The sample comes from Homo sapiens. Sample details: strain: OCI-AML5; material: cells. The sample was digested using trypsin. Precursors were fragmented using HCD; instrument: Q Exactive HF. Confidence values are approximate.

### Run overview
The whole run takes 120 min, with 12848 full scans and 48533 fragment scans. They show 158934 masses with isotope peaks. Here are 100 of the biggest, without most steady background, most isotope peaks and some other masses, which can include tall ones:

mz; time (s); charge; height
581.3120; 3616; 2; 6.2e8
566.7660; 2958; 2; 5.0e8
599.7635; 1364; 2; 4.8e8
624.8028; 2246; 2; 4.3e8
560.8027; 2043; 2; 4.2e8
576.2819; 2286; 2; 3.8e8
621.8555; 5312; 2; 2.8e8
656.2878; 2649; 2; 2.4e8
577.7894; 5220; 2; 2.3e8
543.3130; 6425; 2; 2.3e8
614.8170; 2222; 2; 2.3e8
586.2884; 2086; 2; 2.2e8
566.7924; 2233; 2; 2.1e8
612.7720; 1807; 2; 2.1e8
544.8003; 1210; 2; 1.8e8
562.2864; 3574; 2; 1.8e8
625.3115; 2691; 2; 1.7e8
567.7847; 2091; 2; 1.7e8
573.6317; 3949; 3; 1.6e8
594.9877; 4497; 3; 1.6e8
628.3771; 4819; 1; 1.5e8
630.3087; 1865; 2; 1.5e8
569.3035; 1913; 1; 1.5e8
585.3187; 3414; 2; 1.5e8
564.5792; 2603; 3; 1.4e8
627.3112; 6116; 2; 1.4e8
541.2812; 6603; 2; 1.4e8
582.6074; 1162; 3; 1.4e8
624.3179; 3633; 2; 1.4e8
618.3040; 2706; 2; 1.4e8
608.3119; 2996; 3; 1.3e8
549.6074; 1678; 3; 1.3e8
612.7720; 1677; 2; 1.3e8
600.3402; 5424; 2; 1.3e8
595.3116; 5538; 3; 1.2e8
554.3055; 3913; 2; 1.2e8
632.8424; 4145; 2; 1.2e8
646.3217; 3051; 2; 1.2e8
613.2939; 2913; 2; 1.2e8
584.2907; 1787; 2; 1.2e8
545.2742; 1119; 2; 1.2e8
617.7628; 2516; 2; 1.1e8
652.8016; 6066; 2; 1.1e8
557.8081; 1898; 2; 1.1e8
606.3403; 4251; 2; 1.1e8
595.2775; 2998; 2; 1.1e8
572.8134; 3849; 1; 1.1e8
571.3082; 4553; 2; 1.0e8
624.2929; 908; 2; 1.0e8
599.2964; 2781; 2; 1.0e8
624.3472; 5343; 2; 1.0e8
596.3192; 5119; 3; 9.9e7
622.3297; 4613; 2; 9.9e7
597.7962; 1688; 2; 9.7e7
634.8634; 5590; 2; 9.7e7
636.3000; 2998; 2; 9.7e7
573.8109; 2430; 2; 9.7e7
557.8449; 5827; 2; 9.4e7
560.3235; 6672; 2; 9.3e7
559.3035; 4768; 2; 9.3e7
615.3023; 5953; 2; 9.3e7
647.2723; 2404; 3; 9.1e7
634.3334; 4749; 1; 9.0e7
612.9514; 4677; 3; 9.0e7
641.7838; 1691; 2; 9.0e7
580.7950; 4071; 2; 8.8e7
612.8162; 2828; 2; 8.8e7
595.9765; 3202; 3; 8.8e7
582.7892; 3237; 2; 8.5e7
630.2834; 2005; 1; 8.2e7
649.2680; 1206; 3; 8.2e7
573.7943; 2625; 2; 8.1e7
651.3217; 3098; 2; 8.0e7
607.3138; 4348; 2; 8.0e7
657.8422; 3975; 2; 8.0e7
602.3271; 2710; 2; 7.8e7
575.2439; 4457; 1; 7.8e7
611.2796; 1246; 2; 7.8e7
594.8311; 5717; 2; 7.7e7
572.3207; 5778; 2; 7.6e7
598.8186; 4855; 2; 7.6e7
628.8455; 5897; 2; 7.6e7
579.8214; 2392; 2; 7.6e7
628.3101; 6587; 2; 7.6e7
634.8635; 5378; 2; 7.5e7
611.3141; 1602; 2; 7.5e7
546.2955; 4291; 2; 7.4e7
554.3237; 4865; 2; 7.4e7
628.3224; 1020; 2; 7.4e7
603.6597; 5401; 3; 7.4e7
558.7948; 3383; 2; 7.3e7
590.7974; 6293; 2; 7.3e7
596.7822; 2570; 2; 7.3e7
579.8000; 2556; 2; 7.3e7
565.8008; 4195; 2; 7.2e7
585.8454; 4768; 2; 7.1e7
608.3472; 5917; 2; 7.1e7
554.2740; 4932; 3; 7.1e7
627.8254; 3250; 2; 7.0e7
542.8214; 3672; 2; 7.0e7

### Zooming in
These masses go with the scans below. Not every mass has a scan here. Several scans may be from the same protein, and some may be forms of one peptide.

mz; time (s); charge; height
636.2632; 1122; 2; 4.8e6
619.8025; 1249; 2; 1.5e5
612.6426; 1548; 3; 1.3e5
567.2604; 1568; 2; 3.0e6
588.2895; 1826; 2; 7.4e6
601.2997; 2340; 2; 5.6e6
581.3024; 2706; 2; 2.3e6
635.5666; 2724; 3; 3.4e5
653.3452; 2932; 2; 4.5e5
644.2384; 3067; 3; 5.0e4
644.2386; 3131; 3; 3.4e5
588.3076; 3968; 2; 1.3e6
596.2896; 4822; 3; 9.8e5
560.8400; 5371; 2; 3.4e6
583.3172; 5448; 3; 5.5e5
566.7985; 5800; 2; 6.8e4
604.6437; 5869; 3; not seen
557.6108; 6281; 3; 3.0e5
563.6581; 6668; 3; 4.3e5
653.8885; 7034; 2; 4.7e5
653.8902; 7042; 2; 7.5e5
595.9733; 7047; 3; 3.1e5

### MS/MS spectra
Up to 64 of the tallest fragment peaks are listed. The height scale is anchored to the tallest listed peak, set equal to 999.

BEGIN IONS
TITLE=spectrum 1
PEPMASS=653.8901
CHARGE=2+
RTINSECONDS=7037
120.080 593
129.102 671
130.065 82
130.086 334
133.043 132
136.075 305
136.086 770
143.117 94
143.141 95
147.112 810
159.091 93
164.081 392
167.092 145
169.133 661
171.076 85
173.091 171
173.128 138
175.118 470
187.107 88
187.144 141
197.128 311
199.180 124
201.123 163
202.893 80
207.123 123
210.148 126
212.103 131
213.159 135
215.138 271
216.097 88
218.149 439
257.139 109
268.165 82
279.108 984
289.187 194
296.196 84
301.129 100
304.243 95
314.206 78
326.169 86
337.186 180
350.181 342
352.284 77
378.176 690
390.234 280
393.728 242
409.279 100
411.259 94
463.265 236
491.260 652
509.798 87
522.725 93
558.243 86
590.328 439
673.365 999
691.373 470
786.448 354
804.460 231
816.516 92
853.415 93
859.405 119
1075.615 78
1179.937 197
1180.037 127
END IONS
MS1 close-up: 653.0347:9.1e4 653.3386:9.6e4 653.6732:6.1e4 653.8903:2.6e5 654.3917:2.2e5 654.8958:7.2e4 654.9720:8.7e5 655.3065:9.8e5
Putative peptide: (+26.02)-HDVIVTIITAAK, 90%
Interpreted peaks: y1 +K (147.11), y2 +A (218.15), y3 +A (289.19), y4 +T (390.23), y8 (816.52), b1 +(+26.02)-H (164.08), b2 +D (279.11), b3 +V (378.18), b4 +I (491.26), b5 +V (590.33), b6 +T (691.37), b7 +I (804.46), b9^2 +IT (509.80), y1-18 (129.10), y1-17 (130.09), y2-17 (201.12), b6-18 (673.37), b6-18^2 (337.19), b7-18 (786.45), b7-18^2 (393.73), a1 (136.09), a3 (350.18), a4 (463.27), int TA (173.09), int TI-28 (187.14), int TI-18 (197.13), int VI (213.16), int TI (215.14), int IVT-18 (296.20), int IVT (314.21)

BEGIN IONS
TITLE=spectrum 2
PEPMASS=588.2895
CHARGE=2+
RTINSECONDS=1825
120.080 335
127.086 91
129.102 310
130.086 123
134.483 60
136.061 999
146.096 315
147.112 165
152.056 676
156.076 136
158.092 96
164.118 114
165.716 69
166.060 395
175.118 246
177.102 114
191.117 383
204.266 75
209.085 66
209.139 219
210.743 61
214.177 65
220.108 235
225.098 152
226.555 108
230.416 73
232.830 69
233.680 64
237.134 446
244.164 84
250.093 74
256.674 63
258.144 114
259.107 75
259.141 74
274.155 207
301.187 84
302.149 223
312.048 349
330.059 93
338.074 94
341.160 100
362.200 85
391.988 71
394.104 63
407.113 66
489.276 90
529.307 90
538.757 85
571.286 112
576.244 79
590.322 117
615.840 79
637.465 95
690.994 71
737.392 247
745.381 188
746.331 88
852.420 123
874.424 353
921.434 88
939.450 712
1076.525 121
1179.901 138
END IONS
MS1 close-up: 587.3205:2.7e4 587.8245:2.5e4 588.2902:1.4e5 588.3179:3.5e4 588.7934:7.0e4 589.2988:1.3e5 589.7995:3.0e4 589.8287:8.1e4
Putative peptide: VHSDFTAAATR, 90%
Interpreted peaks: y1 +R (175.12), y5 (489.28), y6 +T (590.32), y7 +F (737.39), y8 +D (852.42), y9 +S (939.45), y10^2 +H (538.76), b2 +VH (237.13), y1-17 (158.09), y2-17 (259.14), y9-18 (921.43), a2 (209.14), imm. F (120.08)

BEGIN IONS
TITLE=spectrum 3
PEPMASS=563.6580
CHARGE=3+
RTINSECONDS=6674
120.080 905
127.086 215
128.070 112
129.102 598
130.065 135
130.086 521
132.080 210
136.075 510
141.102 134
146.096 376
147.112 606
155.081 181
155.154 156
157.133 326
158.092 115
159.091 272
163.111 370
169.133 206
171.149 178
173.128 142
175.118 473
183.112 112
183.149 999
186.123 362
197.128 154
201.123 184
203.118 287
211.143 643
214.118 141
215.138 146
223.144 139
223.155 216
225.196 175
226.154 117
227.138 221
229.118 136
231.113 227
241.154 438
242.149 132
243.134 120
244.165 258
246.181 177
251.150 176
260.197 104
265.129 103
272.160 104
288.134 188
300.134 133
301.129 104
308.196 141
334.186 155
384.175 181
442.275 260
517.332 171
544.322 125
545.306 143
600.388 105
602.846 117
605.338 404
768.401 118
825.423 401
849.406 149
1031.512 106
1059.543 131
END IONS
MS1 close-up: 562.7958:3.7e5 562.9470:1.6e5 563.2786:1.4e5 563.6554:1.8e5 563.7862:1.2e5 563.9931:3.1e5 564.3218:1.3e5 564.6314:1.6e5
Putative peptide: (+26.02)-IAPVHIDSEAISALVK, 40%
Interpreted peaks: y1 +K (147.11), y2 +V (246.18), y5 +SAL (517.33), b2 +(+26.02)-IA (211.14), b3 +P (308.20), b5 +VH (544.32), b10 (1059.54), y1-18 (129.10), y1-17 (130.09), a2 (183.15), int AIS (272.16), int PVH (334.19)

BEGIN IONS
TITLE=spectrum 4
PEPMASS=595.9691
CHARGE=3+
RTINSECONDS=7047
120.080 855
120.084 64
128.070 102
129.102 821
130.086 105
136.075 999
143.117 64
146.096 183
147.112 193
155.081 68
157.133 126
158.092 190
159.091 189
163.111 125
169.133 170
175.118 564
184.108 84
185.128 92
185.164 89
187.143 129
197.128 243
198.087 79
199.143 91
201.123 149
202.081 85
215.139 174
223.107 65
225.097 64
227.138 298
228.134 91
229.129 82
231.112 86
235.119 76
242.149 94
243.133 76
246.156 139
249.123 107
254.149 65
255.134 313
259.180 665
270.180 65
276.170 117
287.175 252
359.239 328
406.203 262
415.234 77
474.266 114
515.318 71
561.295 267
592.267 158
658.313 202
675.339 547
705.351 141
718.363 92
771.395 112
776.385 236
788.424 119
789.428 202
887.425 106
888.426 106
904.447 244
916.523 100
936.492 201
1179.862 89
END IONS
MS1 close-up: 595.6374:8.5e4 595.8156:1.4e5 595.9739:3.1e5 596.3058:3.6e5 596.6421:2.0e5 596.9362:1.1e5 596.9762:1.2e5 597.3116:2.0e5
Putative peptide: FKLEESYTLNSDLAR, 90%
Interpreted peaks: y1 +R (175.12), y2 +A (246.16), y3 +L (359.24), y4 +D (474.27), y5 +S (561.30), y6 +N (675.34), y7 +L (788.42), b2 +FK (276.17), y1-17 (158.09), y2-17 (229.13), y6-17 (658.31), y7-17 (771.40), imm. F (120.08), imm. Y (136.08)

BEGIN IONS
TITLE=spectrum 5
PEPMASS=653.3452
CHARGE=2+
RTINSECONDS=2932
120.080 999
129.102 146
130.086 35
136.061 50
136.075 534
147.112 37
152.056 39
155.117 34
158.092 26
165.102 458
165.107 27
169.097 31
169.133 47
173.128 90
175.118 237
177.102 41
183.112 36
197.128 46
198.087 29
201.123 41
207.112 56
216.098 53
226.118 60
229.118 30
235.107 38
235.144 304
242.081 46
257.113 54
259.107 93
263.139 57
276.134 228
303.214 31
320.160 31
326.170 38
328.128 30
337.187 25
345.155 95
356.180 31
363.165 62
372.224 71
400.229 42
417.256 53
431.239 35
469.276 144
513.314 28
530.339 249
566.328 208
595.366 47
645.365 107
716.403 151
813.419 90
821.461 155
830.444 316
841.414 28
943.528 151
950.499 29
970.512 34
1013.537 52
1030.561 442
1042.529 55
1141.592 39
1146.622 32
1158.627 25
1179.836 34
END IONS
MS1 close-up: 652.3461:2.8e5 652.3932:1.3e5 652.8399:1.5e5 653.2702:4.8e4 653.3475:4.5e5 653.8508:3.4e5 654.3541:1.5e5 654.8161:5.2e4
Putative peptide: FQSLNADINKR, 90%
Interpreted peaks: y1 +R (175.12), y2 +K (303.21), y3 +N (417.26), y4 +I (530.34), y5 +D (645.37), y6 +A (716.40), y7 +N (830.44), y8 +L (943.53), y9 +S (1030.56), y10 +Q (1158.63), b2 +FQ (276.13), b3 +S (363.17), y1-17 (158.09), y3-17 (400.23), y4-17 (513.31), y7-17 (813.42), y9-17 (1013.54), y10-17 (1141.59), b2-17 (259.11), b3-18 (345.16), int SL-28 (173.13), int SL-18 (183.11), int QS-18 (198.09), int SL (201.12), int QS (216.10), int DI (229.12), imm. F (120.08)

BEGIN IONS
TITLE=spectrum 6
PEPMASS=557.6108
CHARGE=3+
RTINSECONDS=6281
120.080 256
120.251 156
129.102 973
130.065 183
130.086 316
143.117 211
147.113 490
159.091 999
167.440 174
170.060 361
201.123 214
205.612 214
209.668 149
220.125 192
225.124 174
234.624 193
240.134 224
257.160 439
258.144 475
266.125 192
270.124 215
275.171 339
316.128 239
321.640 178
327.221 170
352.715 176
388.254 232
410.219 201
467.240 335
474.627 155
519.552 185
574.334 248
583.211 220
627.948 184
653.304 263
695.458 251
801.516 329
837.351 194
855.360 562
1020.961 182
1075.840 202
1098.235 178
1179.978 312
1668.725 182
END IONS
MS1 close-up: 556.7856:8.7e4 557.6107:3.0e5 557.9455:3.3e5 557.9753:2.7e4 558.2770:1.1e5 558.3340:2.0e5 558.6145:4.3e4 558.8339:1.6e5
Putative peptide: (+26.02)-VFHGADSDIEWLQK, 90%
Interpreted peaks: y1 +K (147.11), y2 +Q (275.17), y3 +L (388.25), y4 +W (574.33), b3 +(+26.02)-VFH (410.22), b3^2 (205.61), b4 +G (467.24), b6 +AD (653.30), b8 +SD (855.36), y1-18 (129.10), y1-17 (130.09), y2-18 (257.16), y2-17 (258.14), b8-18 (837.35), int HGA (266.13), int EW (316.13), imm. F (120.08), imm. W (159.09)

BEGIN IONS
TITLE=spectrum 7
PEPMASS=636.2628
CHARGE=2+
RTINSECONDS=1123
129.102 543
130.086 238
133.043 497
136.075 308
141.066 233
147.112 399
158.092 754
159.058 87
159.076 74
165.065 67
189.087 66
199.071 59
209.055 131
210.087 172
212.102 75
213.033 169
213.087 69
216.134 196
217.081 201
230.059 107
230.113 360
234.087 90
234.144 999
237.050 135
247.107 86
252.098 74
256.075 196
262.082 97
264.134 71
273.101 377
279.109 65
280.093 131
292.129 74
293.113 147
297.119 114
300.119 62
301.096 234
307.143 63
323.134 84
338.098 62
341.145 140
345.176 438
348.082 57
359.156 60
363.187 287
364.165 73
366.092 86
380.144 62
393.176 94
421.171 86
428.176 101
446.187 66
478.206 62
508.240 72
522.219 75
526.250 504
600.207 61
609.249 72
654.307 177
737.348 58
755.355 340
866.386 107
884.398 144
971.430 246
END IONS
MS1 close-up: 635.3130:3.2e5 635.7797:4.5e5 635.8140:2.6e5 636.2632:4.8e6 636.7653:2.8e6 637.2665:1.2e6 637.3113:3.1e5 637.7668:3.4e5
Putative peptide: (+26.02)-NC(+57.02)SETQYESK, 90%
Interpreted peaks: y1 +K (147.11), y2 +S (234.14), y3 +E (363.19), y4 +Y (526.25), y5 +Q (654.31), y6 +T (755.36), y7 +E (884.40), y8 +S (971.43), b1 +(+26.02)-N (141.07), b2 +C(+57.02) (301.10), y1-18 (129.10), y1-17 (130.09), y2-18 (216.13), y3-18 (345.18), y4-18 (508.24), y6-18 (737.35), y7-18 (866.39), b5-18 (600.21), a2 (273.10), int SE-28 (189.09), int SE-18 (199.07), int TQ-18 (212.10), int SE (217.08), int TQ (230.11), int QY-28 (264.13), int QY (292.13), int YE (293.11), int ETQ-18 (341.15), int ETQ (359.16), int YES (380.14), int TQY (393.18), int QYE (421.17), int SETQ (446.19), int ETQY (522.22), imm. C(cam) (133.04), imm. Y (136.08)

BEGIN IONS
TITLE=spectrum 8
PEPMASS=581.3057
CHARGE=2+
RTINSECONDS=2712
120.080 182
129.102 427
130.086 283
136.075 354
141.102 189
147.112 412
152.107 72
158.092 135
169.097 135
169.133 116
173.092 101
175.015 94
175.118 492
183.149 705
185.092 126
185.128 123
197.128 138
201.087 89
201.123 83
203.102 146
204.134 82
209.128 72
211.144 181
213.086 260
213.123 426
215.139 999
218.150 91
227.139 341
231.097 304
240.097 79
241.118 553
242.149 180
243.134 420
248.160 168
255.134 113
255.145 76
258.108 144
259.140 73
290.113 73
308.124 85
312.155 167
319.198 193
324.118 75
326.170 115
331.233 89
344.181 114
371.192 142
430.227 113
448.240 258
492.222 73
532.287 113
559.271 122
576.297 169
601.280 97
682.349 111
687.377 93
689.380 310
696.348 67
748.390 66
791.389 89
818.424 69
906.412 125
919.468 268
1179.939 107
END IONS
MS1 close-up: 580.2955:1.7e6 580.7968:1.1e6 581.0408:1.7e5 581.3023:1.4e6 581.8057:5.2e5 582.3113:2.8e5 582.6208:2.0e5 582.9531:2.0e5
Putative peptide: LETELQEATK, 99%
Interpreted peaks: y1 +K (147.11), y2 +T (248.16), y3 +A (319.20), y4 +E (448.24), y5 +Q (576.30), y6 +L (689.38), y7 +E (818.42), y8 +T (919.47), b2 +LE (243.13), b3 +T (344.18), y1-18 (129.10), y1-17 (130.09), y4-18 (430.23), y5-17 (559.27), b3-18 (326.17), b6-18 (696.35), a2 (215.14), int ELQ (371.19)

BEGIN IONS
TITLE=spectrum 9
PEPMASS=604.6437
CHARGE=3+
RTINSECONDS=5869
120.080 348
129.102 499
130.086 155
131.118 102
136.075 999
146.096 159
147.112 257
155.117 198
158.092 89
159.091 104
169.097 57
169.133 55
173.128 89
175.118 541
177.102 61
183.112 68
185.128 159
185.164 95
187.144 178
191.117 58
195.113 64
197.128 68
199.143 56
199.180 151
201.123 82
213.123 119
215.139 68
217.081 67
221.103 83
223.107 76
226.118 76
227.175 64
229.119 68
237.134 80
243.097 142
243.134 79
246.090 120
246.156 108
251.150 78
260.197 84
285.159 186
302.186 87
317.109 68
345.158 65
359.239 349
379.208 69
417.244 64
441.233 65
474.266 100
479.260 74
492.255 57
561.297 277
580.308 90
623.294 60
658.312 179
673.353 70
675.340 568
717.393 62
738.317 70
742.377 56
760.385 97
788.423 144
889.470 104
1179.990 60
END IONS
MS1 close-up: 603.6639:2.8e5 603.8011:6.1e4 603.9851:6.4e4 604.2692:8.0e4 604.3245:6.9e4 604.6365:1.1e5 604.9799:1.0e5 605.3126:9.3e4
Against scan 4, this peptide measures about 26.02 Da heavier. Shared peaks include scan 4's y1, y2, y3, y4, y5, y6 and y7. Moved by the same mass: scan 4's b2 to 302.19.
Putative peptide: (+26.02)-FKLEESYTLNSDLAR, 85%
Interpreted peaks: y1 +R (175.12), y2 +A (246.16), y3 +L (359.24), y4 +D (474.27), y5 +S (561.30), y6 +N (675.34), y7 +L (788.42), y8 +T (889.47), b2 +(+26.02)-FK (302.19), b5 +LEE (673.35), b6 +S (760.39), y1-17 (158.09), y6-17 (658.31), b2-17 (285.16), b6-18 (742.38), a1 (146.10), int LA (185.13), int TL-28 (187.14), int TL-18 (197.13), int DL-28 (201.12), int TL (215.14), int ES (217.08), int DL (229.12), int LE (243.13), int NSD (317.11), imm. F (120.08), imm. Y (136.08)

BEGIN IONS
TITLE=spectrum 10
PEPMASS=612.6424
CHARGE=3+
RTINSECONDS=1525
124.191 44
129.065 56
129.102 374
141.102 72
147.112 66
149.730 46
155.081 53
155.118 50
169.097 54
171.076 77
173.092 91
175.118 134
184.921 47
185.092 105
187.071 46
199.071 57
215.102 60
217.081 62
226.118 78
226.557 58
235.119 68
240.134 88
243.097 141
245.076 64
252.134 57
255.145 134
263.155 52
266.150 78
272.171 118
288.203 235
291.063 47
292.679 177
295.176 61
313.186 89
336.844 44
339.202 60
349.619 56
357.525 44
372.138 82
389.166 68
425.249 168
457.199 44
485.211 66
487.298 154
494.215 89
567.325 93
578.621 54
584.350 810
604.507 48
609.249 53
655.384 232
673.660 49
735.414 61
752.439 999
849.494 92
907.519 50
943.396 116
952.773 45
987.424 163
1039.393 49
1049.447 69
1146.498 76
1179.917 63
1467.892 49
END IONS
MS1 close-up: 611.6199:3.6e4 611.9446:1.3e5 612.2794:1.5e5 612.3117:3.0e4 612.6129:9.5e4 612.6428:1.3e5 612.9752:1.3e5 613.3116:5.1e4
Putative peptide: (+26.02)-TDEKVDESGPPAPSKPR, 85%
Interpreted peaks: y1 +R (175.12), y2 +P (272.17), y4 +SK (487.30), y5 +P (584.35), y5^2 (292.68), y6 +A (655.38), y7 +P (752.44), y8 +P (849.49), y8^2 (425.25), b2 +(+26.02)-TD (243.10), b3 +E (372.14), b9 (987.42), b9^2 (494.22), y2-17 (255.15), y5-17 (567.33), y7-17 (735.41), b9-18^2 (485.21), a2 (215.10), int PA-28 (141.10), int GP (155.08), int PA (169.10), int PS (185.09), int ES-18 (199.07), int ES (217.08), int DE (245.08), int GPP (252.13), int PPA (266.15), int PSK-18 (295.18), int PSK (313.19)

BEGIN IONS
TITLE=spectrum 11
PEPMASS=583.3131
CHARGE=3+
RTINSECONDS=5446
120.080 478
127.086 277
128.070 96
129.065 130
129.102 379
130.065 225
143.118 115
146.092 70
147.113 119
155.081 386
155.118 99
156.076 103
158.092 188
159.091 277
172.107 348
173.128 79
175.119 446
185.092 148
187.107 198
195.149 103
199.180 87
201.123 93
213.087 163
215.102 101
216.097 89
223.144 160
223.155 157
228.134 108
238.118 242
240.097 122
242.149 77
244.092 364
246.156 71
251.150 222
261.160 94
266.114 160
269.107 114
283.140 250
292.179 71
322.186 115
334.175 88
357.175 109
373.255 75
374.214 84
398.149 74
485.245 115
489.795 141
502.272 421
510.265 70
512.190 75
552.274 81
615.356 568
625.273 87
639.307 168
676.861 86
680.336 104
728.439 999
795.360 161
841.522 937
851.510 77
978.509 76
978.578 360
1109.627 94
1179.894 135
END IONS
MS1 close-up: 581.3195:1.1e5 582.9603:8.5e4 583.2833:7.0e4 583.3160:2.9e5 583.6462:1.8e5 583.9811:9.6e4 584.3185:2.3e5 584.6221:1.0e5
Putative peptide: (+26.02)-QQINEMHLLIQQAR, 90%
Interpreted peaks: y1 +R (175.12), y2 +A (246.16), y3 +Q (374.21), y4 +Q (502.27), y5 +I (615.36), y6 +L (728.44), y7 +L (841.52), y8 +H (978.58), y8^2 (489.80), y9 +M (1109.63), y11^2 +NE (676.86), b1 +(+26.02)-Q (155.08), b2 +Q (283.14), b4 +IN (510.27), b5 +E (639.31), y1-17 (158.09), y4-17 (485.25), b2-17 (266.11), a1 (127.09), int NE-28 (216.10), int HL-28 (223.16), int IN (228.13), int QI (242.15), int NE (244.09), int HL (251.15), int MH (269.11), int INE (357.18), int EMH (398.15), int NEMH (512.19)

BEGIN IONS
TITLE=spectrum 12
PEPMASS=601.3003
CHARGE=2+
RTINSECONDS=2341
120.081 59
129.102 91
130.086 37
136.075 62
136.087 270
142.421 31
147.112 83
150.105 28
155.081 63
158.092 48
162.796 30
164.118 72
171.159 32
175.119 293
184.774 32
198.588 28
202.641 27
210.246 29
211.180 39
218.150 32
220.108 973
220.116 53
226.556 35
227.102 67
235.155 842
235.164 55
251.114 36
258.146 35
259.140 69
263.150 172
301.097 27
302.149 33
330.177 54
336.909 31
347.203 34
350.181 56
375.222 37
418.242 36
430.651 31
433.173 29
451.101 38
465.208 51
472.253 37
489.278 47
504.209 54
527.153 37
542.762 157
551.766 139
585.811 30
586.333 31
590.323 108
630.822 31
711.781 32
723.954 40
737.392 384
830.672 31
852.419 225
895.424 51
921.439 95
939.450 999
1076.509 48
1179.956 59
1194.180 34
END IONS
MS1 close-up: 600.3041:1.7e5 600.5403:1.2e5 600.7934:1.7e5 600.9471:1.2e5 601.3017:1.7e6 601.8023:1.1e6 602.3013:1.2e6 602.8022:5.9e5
Compared with scan 2, this peptide measures about 26.02 Da heavier. Shared peaks include scan 2's y1, y5, y6, y7, y8 and y9. Moved by the same mass: scan 2's b2 to 263.15.
Putative peptide: (+26.02)-VHSDFTAAATR, 85%
Interpreted peaks: y1 +R (175.12), y3 +AT (347.20), y4 +A (418.24), y5 +A (489.28), y6 +T (590.32), y7 +F (737.39), y8 +D (852.42), y9 +S (939.45), y10 +H (1076.51), b2 +(+26.02)-VH (263.15), b3 +S (350.18), b4 +D (465.21), y1-17 (158.09), y2-17 (259.14), y3-17 (330.18), y5-17 (472.25), y9-18 (921.44), a2 (235.16), imm. F (120.08)

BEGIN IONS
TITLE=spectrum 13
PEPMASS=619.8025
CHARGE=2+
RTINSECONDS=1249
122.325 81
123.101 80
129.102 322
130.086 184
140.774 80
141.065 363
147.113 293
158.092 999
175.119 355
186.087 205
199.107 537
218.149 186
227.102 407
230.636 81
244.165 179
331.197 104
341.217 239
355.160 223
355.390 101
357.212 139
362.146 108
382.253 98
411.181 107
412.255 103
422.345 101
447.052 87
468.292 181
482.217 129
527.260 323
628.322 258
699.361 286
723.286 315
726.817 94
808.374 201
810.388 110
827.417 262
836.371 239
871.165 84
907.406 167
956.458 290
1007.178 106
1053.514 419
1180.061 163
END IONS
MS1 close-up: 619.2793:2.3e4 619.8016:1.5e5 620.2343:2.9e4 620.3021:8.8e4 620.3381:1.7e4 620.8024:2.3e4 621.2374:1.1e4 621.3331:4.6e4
Putative peptide: NAPEQAC(+57.02)HLAK, 99%
Interpreted peaks: y1 +K (147.11), y2 +A (218.15), y4 +HL (468.29), y5 +C(+57.02) (628.32), y6 +A (699.36), y7 +Q (827.42), y8 +E (956.46), y9 +P (1053.51), y9^2 (527.26), b2 +NA (186.09), y1-18 (129.10), y1-17 (130.09), y7-17 (810.39), a2 (158.09), int PE-28 (199.11), int PE (227.10), int PEQ (355.16), int C(+57.02)HL (411.18), int AC(+57.02)HL (482.22), int PEQAC(+57.02)H (723.29)

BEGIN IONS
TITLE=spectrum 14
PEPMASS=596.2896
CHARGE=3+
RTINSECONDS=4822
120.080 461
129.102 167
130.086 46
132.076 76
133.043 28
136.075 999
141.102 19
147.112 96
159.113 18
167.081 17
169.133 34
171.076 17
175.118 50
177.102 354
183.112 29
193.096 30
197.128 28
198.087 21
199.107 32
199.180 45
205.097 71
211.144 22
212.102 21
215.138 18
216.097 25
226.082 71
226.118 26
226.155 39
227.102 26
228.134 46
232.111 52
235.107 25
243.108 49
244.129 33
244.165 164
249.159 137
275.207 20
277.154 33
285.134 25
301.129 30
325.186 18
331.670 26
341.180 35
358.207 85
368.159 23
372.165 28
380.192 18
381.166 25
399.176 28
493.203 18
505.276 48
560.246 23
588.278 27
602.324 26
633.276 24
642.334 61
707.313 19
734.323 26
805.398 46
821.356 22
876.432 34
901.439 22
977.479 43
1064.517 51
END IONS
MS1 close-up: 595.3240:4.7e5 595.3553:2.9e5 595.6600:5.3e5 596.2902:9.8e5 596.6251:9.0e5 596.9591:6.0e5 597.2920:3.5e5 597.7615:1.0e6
Putative peptide: GFYLNQSTAYHFNPK, 99%
Interpreted peaks: y1 +K (147.11), y2 +P (244.17), y3 +N (358.21), y4 +F (505.28), y5 +H (642.33), y6 +Y (805.40), y7 +A (876.43), y8 +T (977.48), y9 +S (1064.52), b2 +GF (205.10), b3 +Y (368.16), y1-18 (129.10), y1-17 (130.09), y2-18 (226.16), y3-17 (341.18), y10-17^2 (588.28), b11-17^2 (633.28), a2 (177.10), int QS-18 (198.09), int NP (212.10), int QS (216.10), int LN (228.13), int AY (235.11), int NQ (243.11), int YL-28 (249.16), int YL (277.15), int HF (285.13), int YH (301.13), int AYH (372.17), int HFN (399.18), imm. F (120.08), imm. Y (136.08)

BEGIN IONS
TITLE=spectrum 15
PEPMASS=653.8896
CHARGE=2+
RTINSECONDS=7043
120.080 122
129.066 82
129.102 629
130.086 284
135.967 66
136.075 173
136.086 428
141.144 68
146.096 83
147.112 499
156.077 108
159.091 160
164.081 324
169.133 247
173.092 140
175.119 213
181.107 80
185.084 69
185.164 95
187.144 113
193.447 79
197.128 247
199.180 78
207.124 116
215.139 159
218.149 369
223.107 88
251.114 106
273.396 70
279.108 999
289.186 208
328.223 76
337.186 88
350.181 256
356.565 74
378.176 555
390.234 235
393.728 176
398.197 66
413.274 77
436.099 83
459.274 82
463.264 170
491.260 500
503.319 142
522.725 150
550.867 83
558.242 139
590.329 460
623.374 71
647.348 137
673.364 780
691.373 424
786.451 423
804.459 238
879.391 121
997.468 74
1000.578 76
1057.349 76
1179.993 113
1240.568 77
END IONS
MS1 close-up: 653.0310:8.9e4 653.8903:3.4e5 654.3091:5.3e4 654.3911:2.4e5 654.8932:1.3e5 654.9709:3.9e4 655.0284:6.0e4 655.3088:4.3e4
Same precursor as scan 1 and at about the same time. Shared peaks include scan 1's b4, b5, b6, b7, y1, y2, y3 and y4.
Putative peptide: (+26.02)-HDVIVTIITAAK, 85%
Interpreted peaks: y1 +K (147.11), y2 +A (218.15), y3 +A (289.19), y4 +T (390.23), y5 +I (503.32), b1 +(+26.02)-H (164.08), b2 +D (279.11), b3 +V (378.18), b4 +I (491.26), b5 +V (590.33), b6 +T (691.37), b7 +I (804.46), b8^2 +I (459.27), y1-18 (129.10), y1-17 (130.09), b6-18 (673.36), b6-18^2 (337.19), b7-18 (786.45), b7-18^2 (393.73), b9-18 (1000.58), a1 (136.09), a2 (251.11), a3 (350.18), a4 (463.26), int TA (173.09), int TI-28 (187.14), int TI-18 (197.13), int TI (215.14), int TII (328.22), int VIVT (413.27)

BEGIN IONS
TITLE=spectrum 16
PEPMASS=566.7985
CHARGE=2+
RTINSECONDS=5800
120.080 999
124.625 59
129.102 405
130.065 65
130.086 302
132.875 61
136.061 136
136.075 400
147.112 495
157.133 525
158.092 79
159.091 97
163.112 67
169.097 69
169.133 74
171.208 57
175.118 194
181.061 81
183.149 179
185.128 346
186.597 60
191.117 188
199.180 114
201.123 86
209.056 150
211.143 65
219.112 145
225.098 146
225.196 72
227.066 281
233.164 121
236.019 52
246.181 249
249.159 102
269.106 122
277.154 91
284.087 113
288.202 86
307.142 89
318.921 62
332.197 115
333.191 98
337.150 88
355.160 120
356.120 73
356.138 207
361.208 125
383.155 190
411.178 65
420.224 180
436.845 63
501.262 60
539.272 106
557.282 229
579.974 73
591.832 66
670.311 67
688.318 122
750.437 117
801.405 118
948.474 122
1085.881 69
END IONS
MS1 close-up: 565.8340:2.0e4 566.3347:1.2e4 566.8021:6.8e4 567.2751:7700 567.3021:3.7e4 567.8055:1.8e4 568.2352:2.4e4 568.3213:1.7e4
Putative peptide: LAFLMHSWK, 90%
Interpreted peaks: y1 +K (147.11), y2 +W (333.19), y3 +S (420.22), y4 +H (557.28), y5 +M (688.32), y6 +L (801.41), y7 +F (948.47), b2 +LA (185.13), b3 +F (332.20), y1-18 (129.10), y1-17 (130.09), y4-18 (539.27), y5-18 (670.31), a2 (157.13), int AF-28 (191.12), int AF (219.11), int HS (225.10), int MH (269.11), int MHS (356.14), int HSW (411.18), imm. F (120.08), imm. W (159.09)

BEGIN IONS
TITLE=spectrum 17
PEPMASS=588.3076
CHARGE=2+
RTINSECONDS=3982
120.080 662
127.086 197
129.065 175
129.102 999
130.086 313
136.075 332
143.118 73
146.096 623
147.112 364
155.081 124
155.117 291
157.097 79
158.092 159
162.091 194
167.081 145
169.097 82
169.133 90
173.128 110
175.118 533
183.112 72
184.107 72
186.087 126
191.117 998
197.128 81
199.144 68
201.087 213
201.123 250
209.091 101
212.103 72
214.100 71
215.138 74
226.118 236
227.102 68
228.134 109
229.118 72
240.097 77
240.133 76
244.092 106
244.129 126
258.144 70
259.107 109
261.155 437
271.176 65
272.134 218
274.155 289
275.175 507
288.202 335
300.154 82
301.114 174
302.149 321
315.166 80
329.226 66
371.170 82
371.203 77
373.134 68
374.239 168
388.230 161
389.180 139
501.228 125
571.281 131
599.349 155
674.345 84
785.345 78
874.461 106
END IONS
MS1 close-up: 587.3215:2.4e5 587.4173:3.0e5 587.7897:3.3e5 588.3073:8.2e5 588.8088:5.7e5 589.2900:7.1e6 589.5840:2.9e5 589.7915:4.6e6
Putative peptide: (+26.02)-FQSLNADINK, 90%
Interpreted peaks: y1 +K (147.11), y2 +N (261.16), y3 +I (374.24), y6 +NAD (674.35), y8 +SL (874.46), b2 +(+26.02)-FQ (302.15), b3 +S (389.18), y1-18 (129.10), y1-17 (130.09), y2-17 (244.13), b3-18 (371.17), b7-17 (785.35), a1 (146.10), a2 (274.16), int ADI (300.15), int NAD (301.11), int SLN (315.17), imm. F (120.08)

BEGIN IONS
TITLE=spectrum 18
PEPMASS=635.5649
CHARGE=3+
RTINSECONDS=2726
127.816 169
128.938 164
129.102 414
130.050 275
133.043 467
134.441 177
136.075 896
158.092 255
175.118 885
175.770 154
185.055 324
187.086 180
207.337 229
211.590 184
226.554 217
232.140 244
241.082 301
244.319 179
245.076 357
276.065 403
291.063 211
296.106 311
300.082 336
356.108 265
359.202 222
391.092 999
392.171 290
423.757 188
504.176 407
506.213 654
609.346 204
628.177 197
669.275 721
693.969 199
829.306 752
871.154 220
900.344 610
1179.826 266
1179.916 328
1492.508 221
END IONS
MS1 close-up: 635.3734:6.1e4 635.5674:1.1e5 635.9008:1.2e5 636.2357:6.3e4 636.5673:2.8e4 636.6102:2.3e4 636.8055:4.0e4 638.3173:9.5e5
Putative peptide: DC(+57.02)DLQEDEAC(+57.02)YNC(+57.02)GR, 99%
Interpreted peaks: y1 +R (175.12), y2 +G (232.14), y3 +C(+57.02) (392.17), y4 +N (506.21), y5 +Y (669.28), y6 +C(+57.02) (829.31), y7 +A (900.34), b2 +DC(+57.02) (276.07), b3 +D (391.09), b4 +L (504.18), y1-17 (158.09), int ED (245.08), imm. C(cam) (133.04), imm. Y (136.08)

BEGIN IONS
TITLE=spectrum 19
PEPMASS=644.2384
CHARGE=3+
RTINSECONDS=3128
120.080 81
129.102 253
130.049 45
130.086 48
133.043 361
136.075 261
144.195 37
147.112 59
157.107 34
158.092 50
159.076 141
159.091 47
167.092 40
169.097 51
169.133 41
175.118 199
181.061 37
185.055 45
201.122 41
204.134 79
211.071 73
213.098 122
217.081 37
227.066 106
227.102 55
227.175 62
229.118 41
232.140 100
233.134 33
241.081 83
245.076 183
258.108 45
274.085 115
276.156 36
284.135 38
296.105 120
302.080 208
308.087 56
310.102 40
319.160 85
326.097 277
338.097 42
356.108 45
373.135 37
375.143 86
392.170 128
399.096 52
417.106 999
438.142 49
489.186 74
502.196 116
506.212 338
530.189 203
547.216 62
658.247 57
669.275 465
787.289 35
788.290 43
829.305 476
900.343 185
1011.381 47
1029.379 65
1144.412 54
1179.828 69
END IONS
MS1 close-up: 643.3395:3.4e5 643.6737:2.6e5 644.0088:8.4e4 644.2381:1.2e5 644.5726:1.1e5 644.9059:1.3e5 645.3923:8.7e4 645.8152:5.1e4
Relative to scan 18, this peptide measures about 26.02 Da heavier. Shared peaks include scan 18's y1, y2, y3, y4, y5, y6 and y7. Moved by the same mass: that scan's b2 to 302.08, b3 to 417.11, b4 to 530.19.
Putative peptide: (+26.02)-DC(+57.02)DLQEDEAC(+57.02)YNC(+57.02)GR, 90%
Interpreted peaks: y1 +R (175.12), y2 +G (232.14), y3 +C(+57.02) (392.17), y4 +N (506.21), y5 +Y (669.28), y6 +C(+57.02) (829.31), y7 +A (900.34), y8 +E (1029.38), y9 +D (1144.41), b2 +(+26.02)-DC(+57.02) (302.08), b3 +D (417.11), b4 +L (530.19), b5 +Q (658.25), b6 +E (787.29), y1-18 (157.11), y1-17 (158.09), y3-17 (375.14), y4-17 (489.19), y8-18 (1011.38), b3-18 (399.10), a2 (274.09), a4 (502.20), int DL-28 (201.12), int ED-28 (217.08), int ED-18 (227.07), int DL (229.12), int ED (245.08), int QE (258.11), int QED (373.14), int C(+57.02)YN (438.14), imm. C(cam) (133.04), imm. Y (136.08)

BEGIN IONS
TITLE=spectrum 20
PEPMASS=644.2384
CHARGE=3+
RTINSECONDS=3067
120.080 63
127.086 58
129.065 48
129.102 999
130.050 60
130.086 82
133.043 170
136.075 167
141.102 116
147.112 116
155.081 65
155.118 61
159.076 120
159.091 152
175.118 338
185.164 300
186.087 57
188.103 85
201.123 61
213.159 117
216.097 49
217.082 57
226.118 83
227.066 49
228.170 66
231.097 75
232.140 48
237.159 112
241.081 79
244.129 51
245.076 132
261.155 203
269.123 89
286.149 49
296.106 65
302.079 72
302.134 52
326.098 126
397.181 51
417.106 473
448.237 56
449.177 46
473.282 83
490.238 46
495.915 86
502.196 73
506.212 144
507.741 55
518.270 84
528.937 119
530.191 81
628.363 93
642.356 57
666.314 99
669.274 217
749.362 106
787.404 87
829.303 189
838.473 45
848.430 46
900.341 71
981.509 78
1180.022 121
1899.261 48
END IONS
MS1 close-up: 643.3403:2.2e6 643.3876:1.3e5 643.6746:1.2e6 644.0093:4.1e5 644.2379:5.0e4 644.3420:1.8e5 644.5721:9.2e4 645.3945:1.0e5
Same precursor as scan 19. Recurring here: that scan's b3, b4, y1, y2, y4, y5, y6 and y7.
Putative peptide: (+26.02)-DC(+57.02)DLQEDEAC(+57.02)YNC(+57.02)GR, 90%
Interpreted peaks: y1 +R (175.12), y2 +G (232.14), y4 +NC(+57.02) (506.21), y5 +Y (669.27), y6 +C(+57.02) (829.30), y7 +A (900.34), b2 +(+26.02)-DC(+57.02) (302.08), b3 +D (417.11), b4 +L (530.19), a4 (502.20), imm. C(cam) (133.04), imm. Y (136.08)

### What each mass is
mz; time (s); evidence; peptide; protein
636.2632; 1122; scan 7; (+26.02)-NC(+57.02)SETQYESK; YWHAG
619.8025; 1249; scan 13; NAPEQAC(+57.02)HLAK; YWHAG
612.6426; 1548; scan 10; (+26.02)-TDEKVDESGPPAPSKPR; PDS5A
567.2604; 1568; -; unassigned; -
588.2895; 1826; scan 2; VHSDFTAAATR; CLUH
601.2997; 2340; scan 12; (+26.02)-VHSDFTAAATR; CLUH
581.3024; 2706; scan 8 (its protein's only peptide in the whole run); LETELQEATK; NMI (rests on one peptide)
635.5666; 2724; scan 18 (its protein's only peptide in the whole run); DC(+57.02)DLQEDEAC(+57.02)YNC(+57.02)GR; CNBP (rests on one peptide)
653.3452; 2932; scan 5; FQSLNADINKR; SERPINB1
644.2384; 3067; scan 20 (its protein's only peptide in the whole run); (+26.02)-DC(+57.02)DLQEDEAC(+57.02)YNC(+57.02)GR; CNBP (rests on one peptide)
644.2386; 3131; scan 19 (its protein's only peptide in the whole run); (+26.02)-DC(+57.02)DLQEDEAC(+57.02)YNC(+57.02)GR; CNBP (rests on one peptide)
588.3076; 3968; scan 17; (+26.02)-FQSLNADINK; SERPINB1
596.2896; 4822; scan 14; GFYLNQSTAYHFNPK; CLUH
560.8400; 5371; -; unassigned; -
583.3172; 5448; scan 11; (+26.02)-QQINEMHLLIQQAR; EXOSC10
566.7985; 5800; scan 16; LAFLMHSWK; CARS1
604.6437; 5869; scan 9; (+26.02)-FKLEESYTLNSDLAR; SERPINB1
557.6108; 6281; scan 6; (+26.02)-VFHGADSDIEWLQK; EXOSC10
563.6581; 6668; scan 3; (+26.02)-IAPVHIDSEAISALVK (only a guess); PDS5A, if the peptide is right
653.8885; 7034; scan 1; (+26.02)-HDVIVTIITAAK; PDS5A
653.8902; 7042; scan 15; (+26.02)-HDVIVTIITAAK; PDS5A
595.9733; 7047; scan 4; FKLEESYTLNSDLAR; SERPINB1

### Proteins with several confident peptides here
- Scans 1, 10 and 15: 2 peptides of Sister chromatid cohesion protein PDS5 homolog A (PDS5A, Q29RF7). These scans cover residues 378-389 and 1253-1269 of its 1337 residues. Scan 3 may belong here too.
- Scans 2, 12 and 14: 2 peptides of Clustered mitochondria protein homolog (CLUH, O75153). These scans cover residues 257-271 and 385-395 of its 1309 residues.
- Scans 4, 5, 9 and 17: 3 peptides of Leukocyte elastase inhibitor (SERPINB1, P30740). These scans cover residues 70-80 and 276-290 of its 379 residues.
- Scans 6 and 11: 2 peptides of Exosome complex component 10 (EXOSC10, Q01780). These scans cover residues 364-377 and 564-577 of its 885 residues.
- Scans 7 and 13: 2 peptides of 14-3-3 protein gamma (YWHAG, P61981). These scans cover residues 111-120 and 188-198 of its 247 residues.